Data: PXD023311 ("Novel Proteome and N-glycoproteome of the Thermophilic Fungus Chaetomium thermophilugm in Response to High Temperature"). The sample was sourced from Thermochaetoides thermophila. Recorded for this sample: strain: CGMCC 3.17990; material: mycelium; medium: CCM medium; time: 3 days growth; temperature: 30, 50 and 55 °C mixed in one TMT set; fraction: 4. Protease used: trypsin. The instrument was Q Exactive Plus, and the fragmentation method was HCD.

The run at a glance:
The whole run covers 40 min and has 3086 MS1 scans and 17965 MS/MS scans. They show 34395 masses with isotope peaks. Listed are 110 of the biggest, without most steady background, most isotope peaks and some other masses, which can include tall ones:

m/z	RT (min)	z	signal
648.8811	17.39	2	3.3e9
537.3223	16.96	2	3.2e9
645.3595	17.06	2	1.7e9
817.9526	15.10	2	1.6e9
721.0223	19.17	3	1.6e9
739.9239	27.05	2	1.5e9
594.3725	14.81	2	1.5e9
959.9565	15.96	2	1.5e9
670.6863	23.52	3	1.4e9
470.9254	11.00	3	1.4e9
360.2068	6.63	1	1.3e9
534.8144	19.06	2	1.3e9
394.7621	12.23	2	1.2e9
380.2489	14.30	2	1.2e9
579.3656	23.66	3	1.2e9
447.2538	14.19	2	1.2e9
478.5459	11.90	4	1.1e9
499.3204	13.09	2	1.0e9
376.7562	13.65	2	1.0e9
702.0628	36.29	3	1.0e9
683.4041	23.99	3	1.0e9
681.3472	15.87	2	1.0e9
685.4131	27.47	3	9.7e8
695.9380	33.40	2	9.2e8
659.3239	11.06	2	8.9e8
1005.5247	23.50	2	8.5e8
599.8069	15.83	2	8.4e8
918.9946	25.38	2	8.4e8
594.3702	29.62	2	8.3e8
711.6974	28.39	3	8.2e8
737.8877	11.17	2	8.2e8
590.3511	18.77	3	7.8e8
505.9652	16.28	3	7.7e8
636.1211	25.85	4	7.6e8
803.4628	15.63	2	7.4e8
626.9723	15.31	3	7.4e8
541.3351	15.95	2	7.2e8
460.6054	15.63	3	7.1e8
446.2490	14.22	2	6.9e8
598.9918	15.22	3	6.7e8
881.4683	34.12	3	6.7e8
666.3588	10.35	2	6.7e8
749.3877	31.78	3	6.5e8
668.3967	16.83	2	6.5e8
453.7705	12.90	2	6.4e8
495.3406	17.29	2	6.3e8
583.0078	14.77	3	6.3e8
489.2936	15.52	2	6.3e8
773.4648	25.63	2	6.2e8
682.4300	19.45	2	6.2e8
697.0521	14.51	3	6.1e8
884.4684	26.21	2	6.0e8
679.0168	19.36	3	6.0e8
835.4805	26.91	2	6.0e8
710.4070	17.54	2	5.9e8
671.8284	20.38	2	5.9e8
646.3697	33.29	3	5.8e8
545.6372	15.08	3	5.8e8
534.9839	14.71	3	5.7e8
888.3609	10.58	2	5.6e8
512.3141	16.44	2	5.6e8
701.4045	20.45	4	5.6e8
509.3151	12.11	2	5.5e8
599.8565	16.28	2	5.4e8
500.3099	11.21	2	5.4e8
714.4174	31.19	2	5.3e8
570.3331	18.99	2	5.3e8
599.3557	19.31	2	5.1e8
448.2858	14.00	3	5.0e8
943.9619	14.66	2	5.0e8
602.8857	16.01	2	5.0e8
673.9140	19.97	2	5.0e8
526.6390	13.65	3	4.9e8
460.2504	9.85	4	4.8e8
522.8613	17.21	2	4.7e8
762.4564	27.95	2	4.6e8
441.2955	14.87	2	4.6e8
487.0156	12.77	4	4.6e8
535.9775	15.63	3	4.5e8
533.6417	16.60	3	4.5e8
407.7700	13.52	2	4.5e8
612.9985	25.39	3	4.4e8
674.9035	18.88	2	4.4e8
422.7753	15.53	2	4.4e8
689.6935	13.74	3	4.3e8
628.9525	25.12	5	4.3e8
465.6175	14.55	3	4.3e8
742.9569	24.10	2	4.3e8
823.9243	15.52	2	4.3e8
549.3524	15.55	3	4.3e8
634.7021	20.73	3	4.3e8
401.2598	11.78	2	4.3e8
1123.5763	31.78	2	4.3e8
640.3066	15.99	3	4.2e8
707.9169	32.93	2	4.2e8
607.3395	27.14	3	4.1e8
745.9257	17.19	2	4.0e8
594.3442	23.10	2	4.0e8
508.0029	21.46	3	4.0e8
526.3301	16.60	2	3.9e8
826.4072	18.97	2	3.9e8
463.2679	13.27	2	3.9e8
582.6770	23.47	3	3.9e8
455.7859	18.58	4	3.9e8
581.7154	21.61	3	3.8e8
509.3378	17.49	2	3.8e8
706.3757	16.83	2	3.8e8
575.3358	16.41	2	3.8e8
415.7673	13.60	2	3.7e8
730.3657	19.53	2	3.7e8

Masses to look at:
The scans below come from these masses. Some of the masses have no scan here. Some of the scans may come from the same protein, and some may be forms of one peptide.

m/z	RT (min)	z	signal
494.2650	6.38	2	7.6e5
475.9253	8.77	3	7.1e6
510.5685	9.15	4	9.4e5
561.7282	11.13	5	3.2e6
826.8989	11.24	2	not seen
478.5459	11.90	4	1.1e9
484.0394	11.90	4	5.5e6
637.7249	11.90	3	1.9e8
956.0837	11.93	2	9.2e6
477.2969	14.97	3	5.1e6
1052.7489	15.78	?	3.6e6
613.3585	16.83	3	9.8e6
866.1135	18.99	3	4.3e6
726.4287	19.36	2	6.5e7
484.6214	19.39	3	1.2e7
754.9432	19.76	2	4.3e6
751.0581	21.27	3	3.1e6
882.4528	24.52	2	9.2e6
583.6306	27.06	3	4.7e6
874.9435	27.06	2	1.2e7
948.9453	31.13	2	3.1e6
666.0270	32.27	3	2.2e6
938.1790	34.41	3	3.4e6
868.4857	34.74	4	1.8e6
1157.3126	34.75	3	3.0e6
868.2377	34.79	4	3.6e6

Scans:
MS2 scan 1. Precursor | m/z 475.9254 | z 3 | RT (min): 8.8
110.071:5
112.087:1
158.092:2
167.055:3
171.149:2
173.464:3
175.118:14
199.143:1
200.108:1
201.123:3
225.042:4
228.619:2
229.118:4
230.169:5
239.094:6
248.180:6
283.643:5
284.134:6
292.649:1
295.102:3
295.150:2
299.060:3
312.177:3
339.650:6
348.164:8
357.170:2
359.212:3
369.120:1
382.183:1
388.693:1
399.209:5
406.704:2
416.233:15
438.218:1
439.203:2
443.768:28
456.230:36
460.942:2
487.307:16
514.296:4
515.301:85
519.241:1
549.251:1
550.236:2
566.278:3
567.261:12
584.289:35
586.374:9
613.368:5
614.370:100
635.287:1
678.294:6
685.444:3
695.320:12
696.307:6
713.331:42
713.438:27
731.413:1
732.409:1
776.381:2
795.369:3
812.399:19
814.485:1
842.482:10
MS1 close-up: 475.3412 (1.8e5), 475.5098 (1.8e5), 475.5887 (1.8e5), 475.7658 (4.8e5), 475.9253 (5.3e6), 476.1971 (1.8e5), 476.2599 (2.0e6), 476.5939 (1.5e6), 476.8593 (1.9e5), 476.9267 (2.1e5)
Explained peaks: y1+ at 175.118, y2+ at 312.177, y3+ at 399.209, y3++ at 200.108, y4+ at 456.230, y4++ at 228.619, y5+ at 584.289, y5++ at 292.649, y6+ at 713.331, y6++ at 357.170, y7+ at 812.399, y7++ at 406.704, b1+ at 359.212, b2+ at 416.233, b3+ at 515.301, b4+ at 614.370, b5+ at 713.438, b6+ at 842.482, y1-NH3+ at 158.092, y2-NH3+ at 295.150, y3-NH3+ at 382.183, y4-H2O+ at 438.218, y4-NH3+ at 439.203, y5-H2O+ at 566.278, y5-NH3+ at 567.261, y5-H2O++ at 283.643, y5-NH3++ at 284.134, y6-H2O+ at 695.320, y6-NH3+ at 696.307, y6-H2O++ at 348.164, y7-NH3+ at 795.369, a3+ at 487.307, a4+ at 586.374, a5+ at 685.444, a6+ at 814.485, VV-CO internal at 171.149, VV internal at 199.143, VE-CO internal at 201.123, VE internal at 229.118, imm. H at 110.071, imm. R-NH3 at 112.087, tag ion at 230.169
Suggested sequence: [TMT6plex]-EGVVVEQGSHR, 99%

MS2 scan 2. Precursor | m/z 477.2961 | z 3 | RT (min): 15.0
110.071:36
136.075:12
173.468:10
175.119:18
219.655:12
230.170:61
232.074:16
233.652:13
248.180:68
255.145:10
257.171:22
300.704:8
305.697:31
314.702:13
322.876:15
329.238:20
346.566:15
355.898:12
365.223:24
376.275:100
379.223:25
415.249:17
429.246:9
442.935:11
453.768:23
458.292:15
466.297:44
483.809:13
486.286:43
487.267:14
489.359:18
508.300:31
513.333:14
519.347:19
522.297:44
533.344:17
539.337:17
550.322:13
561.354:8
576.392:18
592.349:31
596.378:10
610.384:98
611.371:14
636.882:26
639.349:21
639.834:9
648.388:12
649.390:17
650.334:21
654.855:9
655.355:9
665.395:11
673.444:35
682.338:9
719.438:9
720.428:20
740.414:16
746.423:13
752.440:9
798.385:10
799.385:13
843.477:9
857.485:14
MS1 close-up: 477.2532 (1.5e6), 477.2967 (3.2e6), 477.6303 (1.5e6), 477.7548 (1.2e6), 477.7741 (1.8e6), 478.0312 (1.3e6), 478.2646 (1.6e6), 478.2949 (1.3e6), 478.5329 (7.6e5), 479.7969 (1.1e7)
Explained peaks: y1+ at 376.275, y2+ at 489.359, y3+ at 576.392, y4+ at 673.444, b3++ at 314.702, b4++ at 379.223, b3-H2O+ at 610.384, b3-NH3+ at 611.371, b3-H2O++ at 305.697, b4-NH3+ at 740.414, tag ion at 230.170
Suggested sequence: [TMT6plex]-RLEEPSLK[TMT6plex], 98%

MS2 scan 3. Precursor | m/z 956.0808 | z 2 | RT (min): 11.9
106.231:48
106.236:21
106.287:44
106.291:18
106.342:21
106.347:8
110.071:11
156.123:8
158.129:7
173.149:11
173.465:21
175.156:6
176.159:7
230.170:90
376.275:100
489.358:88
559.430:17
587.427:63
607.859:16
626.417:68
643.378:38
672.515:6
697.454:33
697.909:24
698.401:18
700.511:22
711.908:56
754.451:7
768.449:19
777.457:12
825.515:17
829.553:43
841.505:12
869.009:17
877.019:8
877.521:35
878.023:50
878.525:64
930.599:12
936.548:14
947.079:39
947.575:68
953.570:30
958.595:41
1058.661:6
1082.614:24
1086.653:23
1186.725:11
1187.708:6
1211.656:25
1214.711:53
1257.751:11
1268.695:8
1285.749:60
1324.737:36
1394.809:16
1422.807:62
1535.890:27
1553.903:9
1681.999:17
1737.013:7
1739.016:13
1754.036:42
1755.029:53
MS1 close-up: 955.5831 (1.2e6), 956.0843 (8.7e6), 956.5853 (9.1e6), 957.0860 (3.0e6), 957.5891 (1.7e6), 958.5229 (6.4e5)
Explained peaks: y1+ at 376.275, y2+ at 489.358, y3+ at 626.417, y4+ at 697.454, y5+ at 825.515, y6+ at 953.570, y7+ at 1082.614, y8+ at 1211.656, y9+ at 1324.737, b1+ at 587.427, b2+ at 700.511, b3+ at 829.553, b4+ at 958.595, b5+ at 1086.653, b6+ at 1214.711, b6++ at 607.859, b7+ at 1285.749, b7++ at 643.378, b8+ at 1422.807, b8++ at 711.908, b9+ at 1535.890, b9++ at 768.449, y6-NH3+ at 936.548, a1+ at 559.430, a2+ at 672.515, a4+ at 930.599, a5+ at 1058.661, a7+ at 1257.751, a8+ at 1394.809, precursor-H2O++ at 947.079, precursor-NH3++ at 947.575, imm. H at 110.071, tag ion at 230.170
Suggested sequence: [TMT6plex]-K[TMT6plex]LEEQQAHLK[TMT6plex], 99%

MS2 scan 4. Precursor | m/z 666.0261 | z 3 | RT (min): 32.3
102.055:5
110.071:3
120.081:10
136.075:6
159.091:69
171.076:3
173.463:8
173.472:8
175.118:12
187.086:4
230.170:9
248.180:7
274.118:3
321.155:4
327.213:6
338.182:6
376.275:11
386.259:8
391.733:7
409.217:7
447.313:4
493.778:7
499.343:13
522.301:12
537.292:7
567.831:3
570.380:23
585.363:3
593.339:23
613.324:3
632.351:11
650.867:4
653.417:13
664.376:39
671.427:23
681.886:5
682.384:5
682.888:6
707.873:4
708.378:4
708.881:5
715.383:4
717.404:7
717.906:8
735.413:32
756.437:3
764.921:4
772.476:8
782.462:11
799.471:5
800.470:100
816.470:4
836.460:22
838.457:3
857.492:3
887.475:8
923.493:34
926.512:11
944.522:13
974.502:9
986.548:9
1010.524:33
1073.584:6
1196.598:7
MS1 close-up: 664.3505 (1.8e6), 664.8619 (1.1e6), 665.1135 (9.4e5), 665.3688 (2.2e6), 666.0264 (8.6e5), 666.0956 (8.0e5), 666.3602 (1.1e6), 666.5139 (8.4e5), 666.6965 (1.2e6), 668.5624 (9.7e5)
Explained peaks: y1+ at 175.118, y2+ at 338.182, y3+ at 409.217, y4+ at 522.301, y5+ at 593.339, y6+ at 664.376, y7+ at 735.413, y8+ at 836.460, y9+ at 923.493, y10+ at 1010.524, y11+ at 1196.598, b2+ at 386.259, b3+ at 499.343, b4+ at 570.380, b5+ at 671.427, b6+ at 800.470, b7+ at 986.548, b8+ at 1073.584, y2-NH3+ at 321.155, b5-H2O+ at 653.417, b6-H2O+ at 782.462, a6+ at 772.476, WS internal at 274.118, imm. E at 102.055, imm. Y at 136.075, imm. W at 159.091, tag ion at 230.170
Suggested sequence: [TMT6plex]-GVLATEWSSTAAALAYR, 99%

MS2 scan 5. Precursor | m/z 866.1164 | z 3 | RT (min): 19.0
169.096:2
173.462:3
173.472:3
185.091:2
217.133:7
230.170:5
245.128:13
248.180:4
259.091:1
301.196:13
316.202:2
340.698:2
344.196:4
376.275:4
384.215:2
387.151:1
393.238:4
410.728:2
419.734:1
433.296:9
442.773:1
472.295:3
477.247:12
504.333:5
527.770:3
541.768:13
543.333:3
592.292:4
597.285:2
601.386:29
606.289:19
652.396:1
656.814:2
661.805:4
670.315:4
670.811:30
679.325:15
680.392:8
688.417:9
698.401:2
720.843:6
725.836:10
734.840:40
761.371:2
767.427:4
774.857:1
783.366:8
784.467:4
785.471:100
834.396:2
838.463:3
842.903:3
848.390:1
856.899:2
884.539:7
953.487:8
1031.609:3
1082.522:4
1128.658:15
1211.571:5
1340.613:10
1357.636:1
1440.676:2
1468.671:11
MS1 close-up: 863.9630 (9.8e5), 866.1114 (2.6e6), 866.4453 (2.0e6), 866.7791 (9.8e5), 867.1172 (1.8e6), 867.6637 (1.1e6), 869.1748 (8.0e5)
Explained peaks: y1+ at 376.275, y2+ at 433.296, y3+ at 504.333, y4+ at 601.386, y4++ at 301.196, y5+ at 688.417, y6+ at 785.471, y6++ at 393.238, y7+ at 884.539, y7++ at 442.773, y8+ at 1031.609, y9+ at 1128.658, b2+ at 472.295, b3+ at 543.333, b4+ at 680.392, b4++ at 340.698, b5+ at 767.427, b5++ at 384.215, b6+ at 838.463, b6++ at 419.734, b7+ at 953.487, b7++ at 477.247, b8+ at 1082.522, b8++ at 541.768, b9+ at 1211.571, b9++ at 606.289, b10+ at 1340.613, b10++ at 670.811, b11+ at 1468.671, b11++ at 734.840, b12++ at 783.366, b13++ at 856.899, b6-H2O++ at 410.728, b9-H2O++ at 597.285, b10-H2O++ at 661.805, b11-H2O++ at 725.836, b12-NH3++ at 774.857, b13-NH3++ at 848.390, a4+ at 652.396, a11+ at 1440.676, PA internal at 169.096, PS internal at 185.091, PF-CO internal at 217.133, PF internal at 245.128, EE internal at 259.091, PFV internal at 344.196, EEQ internal at 387.151, tag ion at 230.170
Suggested sequence: [TMT6plex]-IEAHSADEEEQPFVPSPAGK[TMT6plex], 99%

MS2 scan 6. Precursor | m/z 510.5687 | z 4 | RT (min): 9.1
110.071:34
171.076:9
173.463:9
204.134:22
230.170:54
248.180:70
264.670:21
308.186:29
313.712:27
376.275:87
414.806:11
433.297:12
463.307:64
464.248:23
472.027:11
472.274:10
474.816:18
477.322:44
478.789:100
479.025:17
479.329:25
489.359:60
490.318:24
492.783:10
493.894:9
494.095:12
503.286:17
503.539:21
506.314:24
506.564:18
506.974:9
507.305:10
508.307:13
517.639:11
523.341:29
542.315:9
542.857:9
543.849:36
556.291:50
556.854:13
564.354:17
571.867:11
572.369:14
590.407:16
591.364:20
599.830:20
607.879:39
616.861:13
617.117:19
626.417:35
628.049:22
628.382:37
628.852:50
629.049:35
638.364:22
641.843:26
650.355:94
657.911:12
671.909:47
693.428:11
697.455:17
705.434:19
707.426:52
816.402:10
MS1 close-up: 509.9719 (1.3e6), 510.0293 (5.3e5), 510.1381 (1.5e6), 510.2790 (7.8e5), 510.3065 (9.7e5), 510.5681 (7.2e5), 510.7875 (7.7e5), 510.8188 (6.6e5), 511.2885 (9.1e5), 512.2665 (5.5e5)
Relative to scan 3, this peptide measures about 128.10 Da heavier. Recurring here: scan 3's y1+, y2+, y3+ and y4+. Shifted by that mass, divided by the ion's charge: that scan's b6++ to 671.909 (b7++ here), b7++ to 707.426 (b8++ here).
Explained peaks: y1+ at 376.275, y2+ at 489.359, y3+ at 626.417, y3++ at 313.712, y4+ at 697.455, b3++ at 414.806, b4++ at 479.329, b5++ at 543.849, b6++ at 607.879, b7++ at 671.909, b8++ at 707.426, b9+++ at 517.639, precursor-NH3++++ at 506.314, imm. H at 110.071, tag ion at 230.170, precursor-NH3++++ isotope at 506.564
Suggested sequence: [TMT6plex]-KK[TMT6plex]LEEQQAHLK[TMT6plex], 85% / K[TMT6plex]K[TMT6plex]LEEQQAHLK[TMT6plex], 10%
The doubt is over which residue is modified.

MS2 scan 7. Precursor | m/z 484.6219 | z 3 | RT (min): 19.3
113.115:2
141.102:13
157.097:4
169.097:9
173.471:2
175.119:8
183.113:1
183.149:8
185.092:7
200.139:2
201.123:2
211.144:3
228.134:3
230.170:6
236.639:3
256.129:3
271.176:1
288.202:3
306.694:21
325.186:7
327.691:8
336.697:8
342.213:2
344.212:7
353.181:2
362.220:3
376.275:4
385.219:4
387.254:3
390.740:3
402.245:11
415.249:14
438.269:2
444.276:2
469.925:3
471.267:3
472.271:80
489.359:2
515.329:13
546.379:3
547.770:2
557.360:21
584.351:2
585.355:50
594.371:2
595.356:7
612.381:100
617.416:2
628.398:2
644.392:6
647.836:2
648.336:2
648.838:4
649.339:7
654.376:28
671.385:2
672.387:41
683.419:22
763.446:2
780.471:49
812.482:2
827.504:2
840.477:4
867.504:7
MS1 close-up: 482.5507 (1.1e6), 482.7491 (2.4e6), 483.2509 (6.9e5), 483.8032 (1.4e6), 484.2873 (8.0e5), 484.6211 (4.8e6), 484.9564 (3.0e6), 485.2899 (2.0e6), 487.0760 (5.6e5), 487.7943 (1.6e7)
Explained peaks: y1+ at 175.119, y2+ at 288.202, y3+ at 402.245, y4+ at 515.329, y5+ at 612.381, y5++ at 306.694, y6+ at 683.419, y6++ at 342.213, y7+ at 780.471, y7++ at 390.740, y8+ at 867.504, b1+ at 344.212, b2+ at 415.249, b3+ at 472.271, b4+ at 585.355, b5+ at 672.387, b7+ at 840.477, y2-NH3+ at 271.176, y3-NH3+ at 385.219, y5-NH3+ at 595.356, y7-NH3+ at 763.446, b5-H2O+ at 654.376, a2+ at 387.254, a3+ at 444.276, a4+ at 557.360, a5+ at 644.392, a7+ at 812.482, PA-CO internal at 141.102, SP-CO internal at 157.097, PA internal at 169.097, IS-H2O internal at 183.113, PI-CO internal at 183.149, SP internal at 185.092, IN-CO internal at 200.139, IS internal at 201.123, PI internal at 211.144, IN internal at 228.134, SPA internal at 256.129, PIN internal at 325.186, SPAP internal at 353.181, PINL internal at 438.269, tag ion at 230.170
Suggested sequence: [TMT6plex]-NAGISPAPINLR, 99%

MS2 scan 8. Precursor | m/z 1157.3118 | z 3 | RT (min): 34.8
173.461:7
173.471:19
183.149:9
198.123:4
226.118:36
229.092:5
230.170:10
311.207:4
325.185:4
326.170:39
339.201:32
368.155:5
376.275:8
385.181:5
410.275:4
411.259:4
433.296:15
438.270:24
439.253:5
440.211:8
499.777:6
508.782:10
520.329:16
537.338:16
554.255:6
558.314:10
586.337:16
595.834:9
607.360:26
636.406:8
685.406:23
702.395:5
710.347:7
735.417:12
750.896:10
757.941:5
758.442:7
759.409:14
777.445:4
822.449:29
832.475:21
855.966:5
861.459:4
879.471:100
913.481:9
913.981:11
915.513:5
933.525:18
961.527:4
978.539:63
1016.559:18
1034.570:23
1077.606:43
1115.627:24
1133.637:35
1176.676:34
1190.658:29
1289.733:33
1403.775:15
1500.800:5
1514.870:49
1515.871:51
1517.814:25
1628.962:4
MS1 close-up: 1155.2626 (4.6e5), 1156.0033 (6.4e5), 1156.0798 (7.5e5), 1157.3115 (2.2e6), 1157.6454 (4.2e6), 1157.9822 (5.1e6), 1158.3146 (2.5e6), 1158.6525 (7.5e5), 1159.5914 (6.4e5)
Explained peaks: y1+ at 376.275, y2+ at 433.296, y3+ at 520.329, y4+ at 607.360, y5+ at 735.417, y6+ at 822.449, y7+ at 879.471, y8+ at 978.539, y9+ at 1077.606, y10+ at 1176.676, y13+ at 1514.870, y13++ at 757.941, b3+ at 586.337, b4+ at 685.406, b5+ at 832.475, b6+ at 933.525, b7+ at 1034.570, b8+ at 1133.637, b9+ at 1190.658, b10+ at 1289.733, b11+ at 1403.775, b12+ at 1517.814, y7-H2O+ at 861.459, b6-H2O+ at 915.513, b7-H2O+ at 1016.559, b8-H2O+ at 1115.627, PQ-CO internal at 198.123, PQ internal at 226.118, NN internal at 229.092, NPI internal at 325.185, PID internal at 326.170, LPQ internal at 339.201, GVNN internal at 385.181, PQIV internal at 438.270, PIDL internal at 439.253, NPID internal at 440.211, PQIVV internal at 537.338, PQIVVV internal at 636.406, tag ion at 230.170, y13++ isotope at 758.442, y13+ isotope at 1515.871
Suggested sequence: [TMT6plex]-LQDVFTTVGVNNPIDLPQIVVVGSQSSGK[TMT6plex], 99%

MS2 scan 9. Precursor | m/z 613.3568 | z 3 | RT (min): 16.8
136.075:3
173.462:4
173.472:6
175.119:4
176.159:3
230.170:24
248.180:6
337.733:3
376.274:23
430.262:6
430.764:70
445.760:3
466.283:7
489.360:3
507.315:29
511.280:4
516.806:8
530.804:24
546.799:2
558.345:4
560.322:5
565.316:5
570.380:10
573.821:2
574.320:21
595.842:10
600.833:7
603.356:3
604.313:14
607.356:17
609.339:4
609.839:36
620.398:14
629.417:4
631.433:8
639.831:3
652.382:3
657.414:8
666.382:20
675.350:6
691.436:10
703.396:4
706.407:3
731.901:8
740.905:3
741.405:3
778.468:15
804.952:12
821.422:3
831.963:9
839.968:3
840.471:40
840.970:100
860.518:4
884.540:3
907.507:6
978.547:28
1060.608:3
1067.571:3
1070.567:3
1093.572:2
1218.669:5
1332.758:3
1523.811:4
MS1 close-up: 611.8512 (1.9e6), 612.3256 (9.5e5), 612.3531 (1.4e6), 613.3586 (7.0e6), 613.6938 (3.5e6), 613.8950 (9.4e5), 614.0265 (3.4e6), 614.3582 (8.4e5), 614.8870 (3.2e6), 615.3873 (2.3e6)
Explained peaks: y1+ at 376.274, y2+ at 507.315, y3+ at 620.398, y4+ at 691.436, y5+ at 778.468, y6+ at 907.507, y7+ at 978.547, y8+ at 1093.572, b2++ at 337.733, b4+ at 860.518, b4++ at 430.764, b5++ at 466.283, b6+ at 1060.608, b6++ at 530.804, b7++ at 574.320, b8+ at 1218.669, b8++ at 609.839, b9++ at 666.382, b10++ at 731.901, b7-H2O++ at 565.316, b8-H2O++ at 600.833, precursor-H2O+++ at 607.356, tag ion at 230.170
Suggested sequence: [TMT6plex]-SK[TMT6plex]ADAESAIMK[TMT6plex], 99%

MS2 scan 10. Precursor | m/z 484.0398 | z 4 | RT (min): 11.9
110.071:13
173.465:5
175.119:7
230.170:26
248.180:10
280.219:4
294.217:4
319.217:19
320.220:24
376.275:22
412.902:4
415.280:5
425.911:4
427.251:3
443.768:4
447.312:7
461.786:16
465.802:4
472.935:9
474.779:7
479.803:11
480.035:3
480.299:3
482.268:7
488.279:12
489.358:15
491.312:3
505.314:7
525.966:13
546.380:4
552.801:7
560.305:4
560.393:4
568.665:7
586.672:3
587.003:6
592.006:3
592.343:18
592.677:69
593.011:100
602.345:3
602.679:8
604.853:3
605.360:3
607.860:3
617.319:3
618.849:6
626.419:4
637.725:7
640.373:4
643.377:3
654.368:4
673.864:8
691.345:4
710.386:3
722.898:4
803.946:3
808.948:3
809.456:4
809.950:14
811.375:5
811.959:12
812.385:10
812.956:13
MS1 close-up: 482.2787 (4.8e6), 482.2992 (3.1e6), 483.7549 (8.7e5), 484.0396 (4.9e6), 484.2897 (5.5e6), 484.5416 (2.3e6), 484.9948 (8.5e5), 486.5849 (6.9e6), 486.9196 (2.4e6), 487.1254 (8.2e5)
Explained peaks: no assignments
Suggested sequence: unidentified

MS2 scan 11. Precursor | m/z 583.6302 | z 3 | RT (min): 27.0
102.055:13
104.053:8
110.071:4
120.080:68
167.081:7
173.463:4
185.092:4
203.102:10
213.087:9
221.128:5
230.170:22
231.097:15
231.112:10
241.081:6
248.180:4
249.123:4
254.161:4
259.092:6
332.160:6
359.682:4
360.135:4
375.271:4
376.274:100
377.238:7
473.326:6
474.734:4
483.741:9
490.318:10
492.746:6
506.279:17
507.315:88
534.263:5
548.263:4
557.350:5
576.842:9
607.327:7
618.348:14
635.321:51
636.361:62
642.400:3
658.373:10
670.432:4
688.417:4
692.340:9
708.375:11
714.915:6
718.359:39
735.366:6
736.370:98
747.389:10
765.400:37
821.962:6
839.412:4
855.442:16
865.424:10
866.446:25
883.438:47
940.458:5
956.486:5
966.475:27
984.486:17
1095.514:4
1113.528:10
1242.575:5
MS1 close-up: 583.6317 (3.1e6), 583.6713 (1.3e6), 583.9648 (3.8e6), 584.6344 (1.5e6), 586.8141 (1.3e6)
Explained peaks: y1+ at 376.274, y2+ at 507.315, y2++ at 254.161, y3+ at 636.361, y4+ at 765.400, y5+ at 866.446, b1+ at 377.238, b2+ at 506.279, b3+ at 635.321, b4+ at 736.370, b5+ at 883.438, b6+ at 984.486, b7+ at 1113.528, b8+ at 1242.575, y3-H2O+ at 618.348, y4-H2O+ at 747.389, b4-H2O+ at 718.359, b5-H2O+ at 865.424, b6-H2O+ at 966.475, b7-H2O+ at 1095.514, a3+ at 607.327, a4+ at 708.375, a5+ at 855.442, a6+ at 956.486, ET-CO internal at 203.102, ET-H2O internal at 213.087, TF-CO internal at 221.128, ET internal at 231.097, TF-H2O internal at 231.112, EE-H2O internal at 241.081, TF internal at 249.123, EE internal at 259.092, imm. E at 102.055, imm. M at 104.053, imm. F at 120.080, tag ion at 230.170
Suggested sequence: [TMT6plex]-FEETFTEEMK[TMT6plex], 99%

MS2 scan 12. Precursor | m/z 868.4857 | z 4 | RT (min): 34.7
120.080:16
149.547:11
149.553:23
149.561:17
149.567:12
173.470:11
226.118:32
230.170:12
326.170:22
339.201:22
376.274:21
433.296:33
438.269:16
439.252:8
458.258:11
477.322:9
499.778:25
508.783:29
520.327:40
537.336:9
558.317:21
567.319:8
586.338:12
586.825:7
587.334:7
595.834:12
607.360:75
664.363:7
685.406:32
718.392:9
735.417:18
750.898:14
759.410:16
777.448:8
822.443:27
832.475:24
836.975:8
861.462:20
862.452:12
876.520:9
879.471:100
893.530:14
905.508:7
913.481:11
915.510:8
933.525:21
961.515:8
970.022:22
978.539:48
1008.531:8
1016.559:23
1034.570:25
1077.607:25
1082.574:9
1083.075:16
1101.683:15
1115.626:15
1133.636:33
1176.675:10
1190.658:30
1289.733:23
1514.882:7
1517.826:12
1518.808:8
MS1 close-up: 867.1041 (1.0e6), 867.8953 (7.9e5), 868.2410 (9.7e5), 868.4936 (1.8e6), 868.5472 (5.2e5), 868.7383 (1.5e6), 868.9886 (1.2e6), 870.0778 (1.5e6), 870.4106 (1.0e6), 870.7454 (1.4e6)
Explained peaks: y1+ at 376.274, y2+ at 433.296, y3+ at 520.327, y4+ at 607.360, y5+ at 735.417, y6+ at 822.443, y7+ at 879.471, y8+ at 978.539, y9+ at 1077.607, y10+ at 1176.675, y13+ at 1514.882, b3+ at 586.338, b4+ at 685.406, b5+ at 832.475, b6+ at 933.525, b7+ at 1034.570, b8+ at 1133.636, b9+ at 1190.658, b10+ at 1289.733, y5-NH3+ at 718.392, y7-H2O+ at 861.462, y7-NH3+ at 862.452, y8-NH3+ at 961.515, b6-H2O+ at 915.510, b7-H2O+ at 1016.559, b8-H2O+ at 1115.626, PQ internal at 226.118, PID internal at 326.170, LPQ internal at 339.201, PQIV internal at 438.269, PIDL internal at 439.252, PQIVV internal at 537.336, PIDLPQ internal at 664.363, imm. F at 120.080, tag ion at 230.170
Suggested sequence: [TMT6plex]-LQDVFTTVGVNNPIDLPQIVVVGSQSSGK[TMT6plex] as its M+1 isotope, 95%

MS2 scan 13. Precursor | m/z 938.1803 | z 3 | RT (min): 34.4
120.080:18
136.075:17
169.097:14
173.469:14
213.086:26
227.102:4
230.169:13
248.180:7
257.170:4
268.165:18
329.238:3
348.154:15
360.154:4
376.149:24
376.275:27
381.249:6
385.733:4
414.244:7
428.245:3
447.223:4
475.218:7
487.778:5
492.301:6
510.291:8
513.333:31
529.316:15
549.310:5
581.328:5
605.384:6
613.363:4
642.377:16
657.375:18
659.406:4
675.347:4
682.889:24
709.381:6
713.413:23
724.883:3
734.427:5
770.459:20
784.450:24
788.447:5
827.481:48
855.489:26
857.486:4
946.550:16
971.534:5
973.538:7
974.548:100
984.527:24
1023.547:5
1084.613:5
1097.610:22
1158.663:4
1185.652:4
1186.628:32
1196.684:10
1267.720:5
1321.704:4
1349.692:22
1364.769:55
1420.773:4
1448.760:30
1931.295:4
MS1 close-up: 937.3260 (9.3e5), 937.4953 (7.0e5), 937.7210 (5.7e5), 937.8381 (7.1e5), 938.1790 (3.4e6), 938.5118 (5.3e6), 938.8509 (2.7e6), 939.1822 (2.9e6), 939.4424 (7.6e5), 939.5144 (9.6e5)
Explained peaks: y1+ at 376.275, y2+ at 513.333, y2++ at 257.170, y3+ at 642.377, y4+ at 713.413, y5+ at 784.450, y6+ at 855.489, y6++ at 428.245, y7+ at 984.527, y8+ at 1097.610, y8++ at 549.310, y9+ at 1196.684, y10+ at 1267.720, y11+ at 1364.769, y11++ at 682.889, b3+ at 529.316, b4+ at 657.375, b5+ at 770.459, b6+ at 827.481, b7+ at 974.548, b9+ at 1186.628, b10+ at 1349.692, b11+ at 1448.760, a7+ at 946.550, a10+ at 1321.704, a11+ at 1420.773, PA internal at 169.097, PD internal at 213.086, VPA internal at 268.165, FPD internal at 360.154, PDY internal at 376.149, PAVL internal at 381.249, PDYV internal at 475.218, PAVLE internal at 510.291, PAVLEA internal at 581.328, imm. F at 120.080, imm. Y at 136.075, tag ion at 230.169
Suggested sequence: [TMT6plex]-ALDQLGFPDYVPAVLEAAAEHK[TMT6plex], 99%

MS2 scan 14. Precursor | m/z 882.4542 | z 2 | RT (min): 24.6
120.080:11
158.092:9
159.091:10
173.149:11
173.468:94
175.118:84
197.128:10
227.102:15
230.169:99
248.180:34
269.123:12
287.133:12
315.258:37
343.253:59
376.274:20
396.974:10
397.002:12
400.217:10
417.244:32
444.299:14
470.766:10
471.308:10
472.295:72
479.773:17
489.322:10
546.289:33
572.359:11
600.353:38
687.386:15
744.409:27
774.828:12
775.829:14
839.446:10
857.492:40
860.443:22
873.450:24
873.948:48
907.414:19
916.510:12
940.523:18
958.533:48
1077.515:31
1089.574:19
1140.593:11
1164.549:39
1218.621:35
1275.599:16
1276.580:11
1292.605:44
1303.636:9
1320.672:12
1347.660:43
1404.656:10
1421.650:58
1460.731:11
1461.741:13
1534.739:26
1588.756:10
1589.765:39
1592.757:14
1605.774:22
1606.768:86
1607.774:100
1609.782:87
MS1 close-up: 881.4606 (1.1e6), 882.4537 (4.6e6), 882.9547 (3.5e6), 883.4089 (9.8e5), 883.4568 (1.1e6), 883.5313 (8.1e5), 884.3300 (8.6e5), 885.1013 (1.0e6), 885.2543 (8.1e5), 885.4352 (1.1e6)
Explained peaks: y1+ at 175.118, y3+ at 417.244, y4+ at 546.289, y7+ at 907.414, y9+ at 1077.515, y10+ at 1164.549, y11+ at 1292.605, y12+ at 1421.650, b1+ at 343.253, b2+ at 472.295, b3+ at 600.353, b4+ at 687.386, b5+ at 744.409, b6+ at 857.492, b7+ at 958.533, b8+ at 1089.574, b9+ at 1218.621, b10+ at 1347.660, b11+ at 1460.731, y1-NH3+ at 158.092, y2-NH3+ at 287.133, y3-NH3+ at 400.217, y11-NH3+ at 1275.599, b7-H2O+ at 940.523, a1+ at 315.258, a2+ at 444.299, a3+ at 572.359, precursor-H2O++ at 873.450, precursor-NH3++ at 873.948, tag ion at 230.169, b11+ isotope at 1461.741
Suggested sequence: [TMT6plex]-LEQSGLTMEELER, 99%

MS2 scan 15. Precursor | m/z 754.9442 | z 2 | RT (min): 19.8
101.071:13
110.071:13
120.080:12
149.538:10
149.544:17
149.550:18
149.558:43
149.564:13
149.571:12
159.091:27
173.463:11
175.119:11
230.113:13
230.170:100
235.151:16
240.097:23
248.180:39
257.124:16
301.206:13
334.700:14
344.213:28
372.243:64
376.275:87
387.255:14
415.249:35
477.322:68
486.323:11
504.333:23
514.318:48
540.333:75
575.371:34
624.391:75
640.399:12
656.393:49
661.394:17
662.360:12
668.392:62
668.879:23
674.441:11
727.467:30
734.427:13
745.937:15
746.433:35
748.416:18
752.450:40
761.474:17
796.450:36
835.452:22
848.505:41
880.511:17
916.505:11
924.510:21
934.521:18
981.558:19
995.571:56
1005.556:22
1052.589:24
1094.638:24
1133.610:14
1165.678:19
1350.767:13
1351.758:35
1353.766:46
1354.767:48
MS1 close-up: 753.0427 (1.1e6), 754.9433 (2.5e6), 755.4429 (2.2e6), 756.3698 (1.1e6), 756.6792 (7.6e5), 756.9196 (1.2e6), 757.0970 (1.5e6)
Explained peaks: y1+ at 376.275, y2+ at 504.333, y3+ at 575.371, y4+ at 674.441, y5+ at 761.474, y6+ at 848.505, y7+ at 995.571, y8+ at 1094.638, y9+ at 1165.678, b1+ at 344.213, b2+ at 415.249, b3+ at 514.318, b5+ at 748.416, b6+ at 835.452, b7+ at 934.521, b8+ at 1005.556, b9+ at 1133.610, b7-H2O+ at 916.505, a2+ at 387.255, a3+ at 486.323, precursor-H2O++ at 745.937, precursor-NH3++ at 746.433, imm. Q at 101.071, imm. F at 120.080, tag ion at 230.170
Suggested sequence: [TMT6plex]-NAVFSSVAQK[TMT6plex], 99%

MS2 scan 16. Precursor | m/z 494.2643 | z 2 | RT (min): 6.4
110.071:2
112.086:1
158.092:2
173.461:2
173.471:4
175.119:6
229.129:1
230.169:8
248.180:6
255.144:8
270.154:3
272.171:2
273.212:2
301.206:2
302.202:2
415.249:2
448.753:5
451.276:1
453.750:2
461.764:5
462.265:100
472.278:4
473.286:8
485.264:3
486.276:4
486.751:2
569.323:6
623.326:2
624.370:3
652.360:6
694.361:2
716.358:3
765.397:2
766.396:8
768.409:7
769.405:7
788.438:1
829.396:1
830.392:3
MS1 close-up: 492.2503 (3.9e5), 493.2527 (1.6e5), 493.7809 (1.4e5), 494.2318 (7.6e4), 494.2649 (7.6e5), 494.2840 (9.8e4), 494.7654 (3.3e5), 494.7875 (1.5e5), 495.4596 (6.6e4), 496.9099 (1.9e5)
Explained peaks: y1+ at 175.119, y2+ at 272.171, b1+ at 301.206, b3+ at 415.249, b5+ at 569.323, b6+ at 716.358, y1-NH3+ at 158.092, y2-NH3+ at 255.144, y7-CH4SO+ at 623.326, b6-CH4SO+ at 652.360, a1+ at 273.212, precursor-CH4SO++ at 462.265, precursor-H2O++ at 485.264, imm. R-NH3 at 112.086, tag ion at 230.169
Suggested sequence: [TMT6plex]-AGGPGM[Oxidation]PR, 90%

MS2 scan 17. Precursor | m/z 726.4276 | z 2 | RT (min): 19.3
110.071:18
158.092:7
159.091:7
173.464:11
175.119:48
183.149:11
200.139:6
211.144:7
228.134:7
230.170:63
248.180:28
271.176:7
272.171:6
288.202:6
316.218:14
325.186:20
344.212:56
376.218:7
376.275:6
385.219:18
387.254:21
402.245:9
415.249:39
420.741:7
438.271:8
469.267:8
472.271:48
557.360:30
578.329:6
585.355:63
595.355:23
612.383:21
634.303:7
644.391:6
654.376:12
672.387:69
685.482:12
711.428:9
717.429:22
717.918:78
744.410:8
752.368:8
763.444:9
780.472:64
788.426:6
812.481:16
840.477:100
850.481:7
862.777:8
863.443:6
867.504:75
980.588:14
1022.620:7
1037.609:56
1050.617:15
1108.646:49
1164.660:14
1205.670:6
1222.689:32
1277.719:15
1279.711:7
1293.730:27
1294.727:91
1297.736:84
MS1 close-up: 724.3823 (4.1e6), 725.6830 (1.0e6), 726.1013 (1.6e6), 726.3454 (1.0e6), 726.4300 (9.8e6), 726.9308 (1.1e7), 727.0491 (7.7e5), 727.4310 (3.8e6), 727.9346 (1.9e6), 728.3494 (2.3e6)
The same neutral mass as scan 7, at another charge and at about the same time. Recurring here: that scan's b5+, b7+, y1+, y2+, y3+, y5+, y7+ and y8+.
Explained peaks: y1+ at 175.119, y2+ at 288.202, y3+ at 402.245, y5+ at 612.383, y7+ at 780.472, y8+ at 867.504, y9+ at 980.588, y10+ at 1037.609, y11+ at 1108.646, b1+ at 344.212, b2+ at 415.249, b3+ at 472.271, b4+ at 585.355, b5+ at 672.387, b7+ at 840.477, b9+ at 1050.617, b10+ at 1164.660, y1-NH3+ at 158.092, y2-NH3+ at 271.176, y3-NH3+ at 385.219, y5-NH3+ at 595.355, y7-NH3+ at 763.444, y8-NH3+ at 850.481, b5-H2O+ at 654.376, a1+ at 316.218, a2+ at 387.254, a4+ at 557.360, a5+ at 644.391, a7+ at 812.481, a9+ at 1022.620, precursor-H2O++ at 717.429, precursor-NH3++ at 717.918, PI-CO internal at 183.149, IN-CO internal at 200.139, PI internal at 211.144, IN internal at 228.134, PIN internal at 325.186, PINL internal at 438.271, tag ion at 230.170
Suggested sequence: [TMT6plex]-NAGISPAPINLR, 99%

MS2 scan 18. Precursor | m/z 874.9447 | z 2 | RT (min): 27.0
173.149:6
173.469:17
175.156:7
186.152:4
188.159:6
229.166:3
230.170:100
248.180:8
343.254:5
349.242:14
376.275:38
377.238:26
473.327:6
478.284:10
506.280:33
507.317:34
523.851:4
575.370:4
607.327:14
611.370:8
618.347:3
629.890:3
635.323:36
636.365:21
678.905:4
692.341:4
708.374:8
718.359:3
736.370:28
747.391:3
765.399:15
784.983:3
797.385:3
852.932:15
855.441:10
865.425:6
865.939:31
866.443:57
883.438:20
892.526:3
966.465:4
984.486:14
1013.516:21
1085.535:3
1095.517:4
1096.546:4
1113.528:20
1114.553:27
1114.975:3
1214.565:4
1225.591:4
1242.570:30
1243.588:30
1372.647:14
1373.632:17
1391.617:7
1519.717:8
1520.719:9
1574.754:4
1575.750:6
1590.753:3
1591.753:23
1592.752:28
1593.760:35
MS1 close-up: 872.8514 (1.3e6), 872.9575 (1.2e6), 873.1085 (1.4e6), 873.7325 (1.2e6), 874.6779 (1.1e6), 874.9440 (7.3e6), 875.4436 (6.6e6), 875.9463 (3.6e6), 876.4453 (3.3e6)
The same neutral mass as scan 11, in a different charge state and at about the same time. Shared peaks include scan 11's b5+, b6+, b7+, b8+, y1+, y2+, y4+ and y5+.
Explained peaks: y1+ at 376.275, y2+ at 507.317, y4+ at 765.399, y5+ at 866.443, y6+ at 1013.516, y7+ at 1114.553, y9+ at 1372.647, b1+ at 377.238, b2+ at 506.280, b3+ at 635.323, b4+ at 736.370, b5+ at 883.438, b6+ at 984.486, b7+ at 1113.528, b8+ at 1242.570, y3-H2O+ at 618.347, y4-H2O+ at 747.391, y7-H2O+ at 1096.546, y8-H2O+ at 1225.591, b4-H2O+ at 718.359, b5-H2O+ at 865.425, b7-H2O+ at 1095.517, a1+ at 349.242, a2+ at 478.284, a3+ at 607.327, a4+ at 708.374, a5+ at 855.441, a7+ at 1085.535, precursor-H2O++ at 865.939, tag ion at 230.170
Suggested sequence: [TMT6plex]-FEETFTEEMK[TMT6plex], 99%

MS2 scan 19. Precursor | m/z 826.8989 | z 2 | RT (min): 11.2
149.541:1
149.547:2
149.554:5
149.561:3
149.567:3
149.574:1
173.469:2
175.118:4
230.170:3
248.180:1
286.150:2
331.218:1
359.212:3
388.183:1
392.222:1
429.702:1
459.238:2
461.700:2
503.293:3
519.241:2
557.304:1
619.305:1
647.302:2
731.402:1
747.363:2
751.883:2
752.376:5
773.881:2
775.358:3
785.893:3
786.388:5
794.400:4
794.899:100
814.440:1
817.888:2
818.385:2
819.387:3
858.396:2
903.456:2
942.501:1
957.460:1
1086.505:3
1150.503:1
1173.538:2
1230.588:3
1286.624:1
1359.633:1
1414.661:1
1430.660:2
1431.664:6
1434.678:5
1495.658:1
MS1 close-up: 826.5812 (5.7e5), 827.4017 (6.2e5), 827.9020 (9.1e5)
Explained peaks: y1+ at 175.118, y4+ at 503.293, y6+ at 731.402, b1+ at 359.212, b2+ at 519.241, b3+ at 647.302, b4+ at 775.358, b7+ at 1150.503, y2-NH3+ at 286.150, y7-CH4SO+ at 814.440, y8-CH4SO+ at 942.501, y10-CH4SO+ at 1230.588, b5-CH4SO+ at 858.396, b6-CH4SO+ at 957.460, b7-CH4SO+ at 1086.505, b8-CH4SO+ at 1173.538, b9-CH4SO+ at 1286.624, a1+ at 331.218, a3+ at 619.305, a4+ at 747.363, precursor-CH4SO++ at 794.899, precursor-H2O++ at 817.888, precursor-NH3++ at 818.385, tag ion at 230.170
Suggested sequence: [TMT6plex]-EC[Carbamidomethyl]QQM[Oxidation]VESLQR, 90%

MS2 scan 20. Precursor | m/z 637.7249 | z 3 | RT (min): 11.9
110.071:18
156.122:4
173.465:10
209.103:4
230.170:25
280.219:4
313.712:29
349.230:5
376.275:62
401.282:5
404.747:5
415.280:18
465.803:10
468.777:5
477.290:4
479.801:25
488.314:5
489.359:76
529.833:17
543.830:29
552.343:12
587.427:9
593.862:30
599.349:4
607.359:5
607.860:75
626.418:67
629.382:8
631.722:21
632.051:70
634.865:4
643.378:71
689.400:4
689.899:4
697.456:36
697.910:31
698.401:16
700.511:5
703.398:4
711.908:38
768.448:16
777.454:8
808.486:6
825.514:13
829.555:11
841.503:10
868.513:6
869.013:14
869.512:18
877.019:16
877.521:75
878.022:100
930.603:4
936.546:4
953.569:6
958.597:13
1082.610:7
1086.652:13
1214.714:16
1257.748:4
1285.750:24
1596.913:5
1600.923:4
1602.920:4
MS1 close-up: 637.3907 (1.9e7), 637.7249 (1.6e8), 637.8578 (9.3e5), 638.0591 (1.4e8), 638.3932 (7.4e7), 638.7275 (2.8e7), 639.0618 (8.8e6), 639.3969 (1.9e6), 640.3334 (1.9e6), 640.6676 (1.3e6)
The same neutral mass as scan 3, at another charge and at about the same time. Recurring here: that scan's b9++, y1+, y2+, y3+, y4+, y5+, y6+ and y7+.
Explained peaks: y1+ at 376.275, y2+ at 489.359, y3+ at 626.418, y3++ at 313.712, y4+ at 697.456, y4++ at 349.230, y5+ at 825.514, y6+ at 953.569, y6++ at 477.290, y7+ at 1082.610, b1+ at 587.427, b2+ at 700.511, b3+ at 829.555, b3++ at 415.280, b4+ at 958.597, b4++ at 479.801, b5+ at 1086.652, b5++ at 543.830, b6+ at 1214.714, b6++ at 607.860, b7+ at 1285.750, b7++ at 643.378, b8++ at 711.908, b9++ at 768.448, y5-NH3+ at 808.486, y5-NH3++ at 404.747, y6-NH3+ at 936.546, y6-NH3++ at 468.777, b6-NH3++ at 599.349, b7-NH3++ at 634.865, b8-NH3++ at 703.398, a4+ at 930.603, a7+ at 1257.748, precursor-H2O+++ at 631.722, precursor-NH3+++ at 632.051, AH internal at 209.103, imm. H at 110.071, tag ion at 230.170
Suggested sequence: [TMT6plex]-K[TMT6plex]LEEQQAHLK[TMT6plex], 99%

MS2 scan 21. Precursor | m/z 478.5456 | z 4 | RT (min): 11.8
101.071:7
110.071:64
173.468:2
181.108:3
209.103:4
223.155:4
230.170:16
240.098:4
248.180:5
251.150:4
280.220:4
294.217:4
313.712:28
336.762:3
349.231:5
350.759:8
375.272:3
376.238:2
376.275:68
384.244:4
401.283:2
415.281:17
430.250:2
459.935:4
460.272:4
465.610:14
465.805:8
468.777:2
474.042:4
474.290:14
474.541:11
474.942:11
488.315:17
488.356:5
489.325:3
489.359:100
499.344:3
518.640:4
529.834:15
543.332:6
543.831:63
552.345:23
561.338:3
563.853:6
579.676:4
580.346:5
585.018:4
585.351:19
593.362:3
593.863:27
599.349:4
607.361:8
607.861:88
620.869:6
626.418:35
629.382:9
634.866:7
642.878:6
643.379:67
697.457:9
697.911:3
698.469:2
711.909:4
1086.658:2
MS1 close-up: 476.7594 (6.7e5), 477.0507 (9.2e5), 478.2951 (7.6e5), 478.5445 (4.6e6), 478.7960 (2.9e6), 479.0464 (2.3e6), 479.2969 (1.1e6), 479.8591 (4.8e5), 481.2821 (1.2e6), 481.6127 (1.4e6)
Same neutral mass as scan 20, in a different charge state and at about the same time. The peaks in common include that scan's b7++, b8++, y1+, y2+, y3+, y3++, y4+ and y4++.
Explained peaks: y1+ at 376.275, y2+ at 489.359, y3+ at 626.418, y3++ at 313.712, y4+ at 697.457, y4++ at 349.231, b1++ at 294.217, b2++ at 350.759, b3++ at 415.281, b5+ at 1086.658, b5++ at 543.831, b6++ at 607.861, b7++ at 643.379, b8++ at 711.909, b8+++ at 474.942, y6-NH3++ at 468.777, b6-NH3++ at 599.349, b7-NH3++ at 634.866, precursor-H2O++++ at 474.042, precursor-NH3++++ at 474.290, AH-CO internal at 181.108, AH internal at 209.103, HL-CO internal at 223.155, HL internal at 251.150, imm. Q at 101.071, imm. H at 110.071, tag ion at 230.170, precursor-NH3++++ isotope at 474.541
Suggested sequence: [TMT6plex]-K[TMT6plex]LEEQQAHLK[TMT6plex], 99%

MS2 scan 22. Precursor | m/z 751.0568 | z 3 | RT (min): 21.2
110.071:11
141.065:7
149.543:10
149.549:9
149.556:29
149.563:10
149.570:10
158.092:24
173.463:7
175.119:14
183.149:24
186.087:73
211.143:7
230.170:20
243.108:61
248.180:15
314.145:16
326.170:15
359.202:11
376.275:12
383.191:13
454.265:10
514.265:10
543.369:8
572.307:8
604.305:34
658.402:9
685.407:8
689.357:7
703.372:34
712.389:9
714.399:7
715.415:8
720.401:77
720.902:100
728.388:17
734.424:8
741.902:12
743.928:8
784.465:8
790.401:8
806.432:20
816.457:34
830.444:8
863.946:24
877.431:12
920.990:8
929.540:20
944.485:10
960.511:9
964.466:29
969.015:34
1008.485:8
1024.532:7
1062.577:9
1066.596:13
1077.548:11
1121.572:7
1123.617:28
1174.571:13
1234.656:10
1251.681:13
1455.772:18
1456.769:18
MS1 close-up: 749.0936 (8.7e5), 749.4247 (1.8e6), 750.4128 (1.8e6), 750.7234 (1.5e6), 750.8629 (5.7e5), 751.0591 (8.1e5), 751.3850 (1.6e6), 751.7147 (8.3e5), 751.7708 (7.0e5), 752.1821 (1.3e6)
Explained peaks: y1+ at 175.119, y7+ at 689.357, y8+ at 790.401, y9+ at 877.431, y10+ at 964.466, y11+ at 1077.548, b3+ at 543.369, b4+ at 658.402, b5+ at 715.415, b6+ at 830.444, b7+ at 944.485, b9+ at 1174.571, y1-NH3+ at 158.092, tag ion at 230.170
Suggested sequence: [TMT6plex]-TVLDGN[Deamidated]NTELSSTELSGGAR, 85%

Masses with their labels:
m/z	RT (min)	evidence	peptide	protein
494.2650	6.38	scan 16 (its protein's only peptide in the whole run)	[TMT6plex]-AGGPGM[Oxidation]PR	Programmed cell death protein 2 C-terminal domain-containing protein (G0S2Z8) (rests on one peptide)
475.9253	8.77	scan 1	[TMT6plex]-EGVVVEQGSHR	Iron-sulfur clusters transporter ATM1, mitochondrial (G0SBE6)
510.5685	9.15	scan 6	[TMT6plex]-KK[TMT6plex]LEEQQAHLK[TMT6plex] (site uncertain)	ATPase inhibitor, mitochondrial (G0SBQ4)
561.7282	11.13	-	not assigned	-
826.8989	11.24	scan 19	[TMT6plex]-EC[Carbamidomethyl]QQM[Oxidation]VESLQR	Vacuolar protein sorting-associated protein 1 (G0SFF0)
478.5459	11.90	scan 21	[TMT6plex]-K[TMT6plex]LEEQQAHLK[TMT6plex]	ATPase inhibitor, mitochondrial (G0SBQ4)
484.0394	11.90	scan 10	not assigned	-
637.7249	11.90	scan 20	[TMT6plex]-K[TMT6plex]LEEQQAHLK[TMT6plex]	ATPase inhibitor, mitochondrial (G0SBQ4)
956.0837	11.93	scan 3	[TMT6plex]-K[TMT6plex]LEEQQAHLK[TMT6plex]	ATPase inhibitor, mitochondrial (G0SBQ4)
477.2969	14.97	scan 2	[TMT6plex]-RLEEPSLK[TMT6plex]	Vacuolar protein sorting-associated protein 1 (G0SFF0)
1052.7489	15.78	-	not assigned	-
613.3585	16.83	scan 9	[TMT6plex]-SK[TMT6plex]ADAESAIMK[TMT6plex]	ABM domain-containing protein (G0SEV5)
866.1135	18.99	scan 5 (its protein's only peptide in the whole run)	[TMT6plex]-IEAHSADEEEQPFVPSPAGK[TMT6plex]	Serine/threonine-protein kinase MEC1 (G0S1R8) (rests on one peptide)
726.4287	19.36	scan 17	[TMT6plex]-NAGISPAPINLR	Vacuolar protein sorting-associated protein 1 (G0SFF0)
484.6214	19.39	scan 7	[TMT6plex]-NAGISPAPINLR	Vacuolar protein sorting-associated protein 1 (G0SFF0)
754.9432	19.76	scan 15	[TMT6plex]-NAVFSSVAQK[TMT6plex]	Iron-sulfur clusters transporter ATM1, mitochondrial (G0SBE6)
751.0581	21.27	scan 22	[TMT6plex]-TVLDGN[Deamidated]NTELSSTELSGGAR	Vacuolar protein sorting-associated protein 1 (G0SFF0)
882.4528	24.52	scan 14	[TMT6plex]-LEQSGLTMEELER	NCT transcriptional regulatory complex subunit B (G0S148)
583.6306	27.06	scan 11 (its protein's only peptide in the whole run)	[TMT6plex]-FEETFTEEMK[TMT6plex]	Putative GTP binding protein (G0S131) (rests on one peptide)
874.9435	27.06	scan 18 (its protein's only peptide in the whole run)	[TMT6plex]-FEETFTEEMK[TMT6plex]	Putative GTP binding protein (G0S131) (rests on one peptide)
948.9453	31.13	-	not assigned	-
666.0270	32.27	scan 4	[TMT6plex]-GVLATEWSSTAAALAYR	ABM domain-containing protein (G0SEV5)
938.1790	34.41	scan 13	[TMT6plex]-ALDQLGFPDYVPAVLEAAAEHK[TMT6plex]	NCT transcriptional regulatory complex subunit B (G0S148)
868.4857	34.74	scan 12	[TMT6plex]-LQDVFTTVGVNNPIDLPQIVVVGSQSSGK[TMT6plex] as its M+1 isotope	Vacuolar protein sorting-associated protein 1 (G0SFF0)
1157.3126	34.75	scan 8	[TMT6plex]-LQDVFTTVGVNNPIDLPQIVVVGSQSSGK[TMT6plex]	Vacuolar protein sorting-associated protein 1 (G0SFF0)
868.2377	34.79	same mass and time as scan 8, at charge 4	[TMT6plex]-LQDVFTTVGVNNPIDLPQIVVVGSQSSGK[TMT6plex]	Vacuolar protein sorting-associated protein 1 (G0SFF0)

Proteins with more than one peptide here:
- Scans 1 and 15: 2 peptides of Iron-sulfur clusters transporter ATM1, mitochondrial (CTHT_0050000, G0SBE6, Chaetomium thermophilum). These scans cover residues 181-190 and 652-662 of its 700 residues.
- Scans 2, 7, 8, 12, 17, 19 and 22: 5 peptides of Vacuolar protein sorting-associated protein 1 (CTHT_0061810, G0SFF0, Chaetomium thermophilum). These scans cover residues 28-56, 146-157, 373-392, 450-457 and 679-689 of its 698 residues.
- Scans 3, 6, 20 and 21: 2 peptides of ATPase inhibitor, mitochondrial (CTHT_0054400, G0SBQ4, Chaetomium thermophilum). These scans cover residues 70-80 of its 98 residues.
- Scans 4 and 9: 2 peptides of ABM domain-containing protein (CTHT_0059840, G0SEV5, Chaetomium thermophilum). These scans cover residues 47-63 and 159-169 of its 191 residues.
- Scans 13 and 14: 2 peptides of NCT transcriptional regulatory complex subunit B (CTHT_0012330, G0S148, Chaetomium thermophilum). These scans cover residues 89-110 and 123-135 of its 149 residues.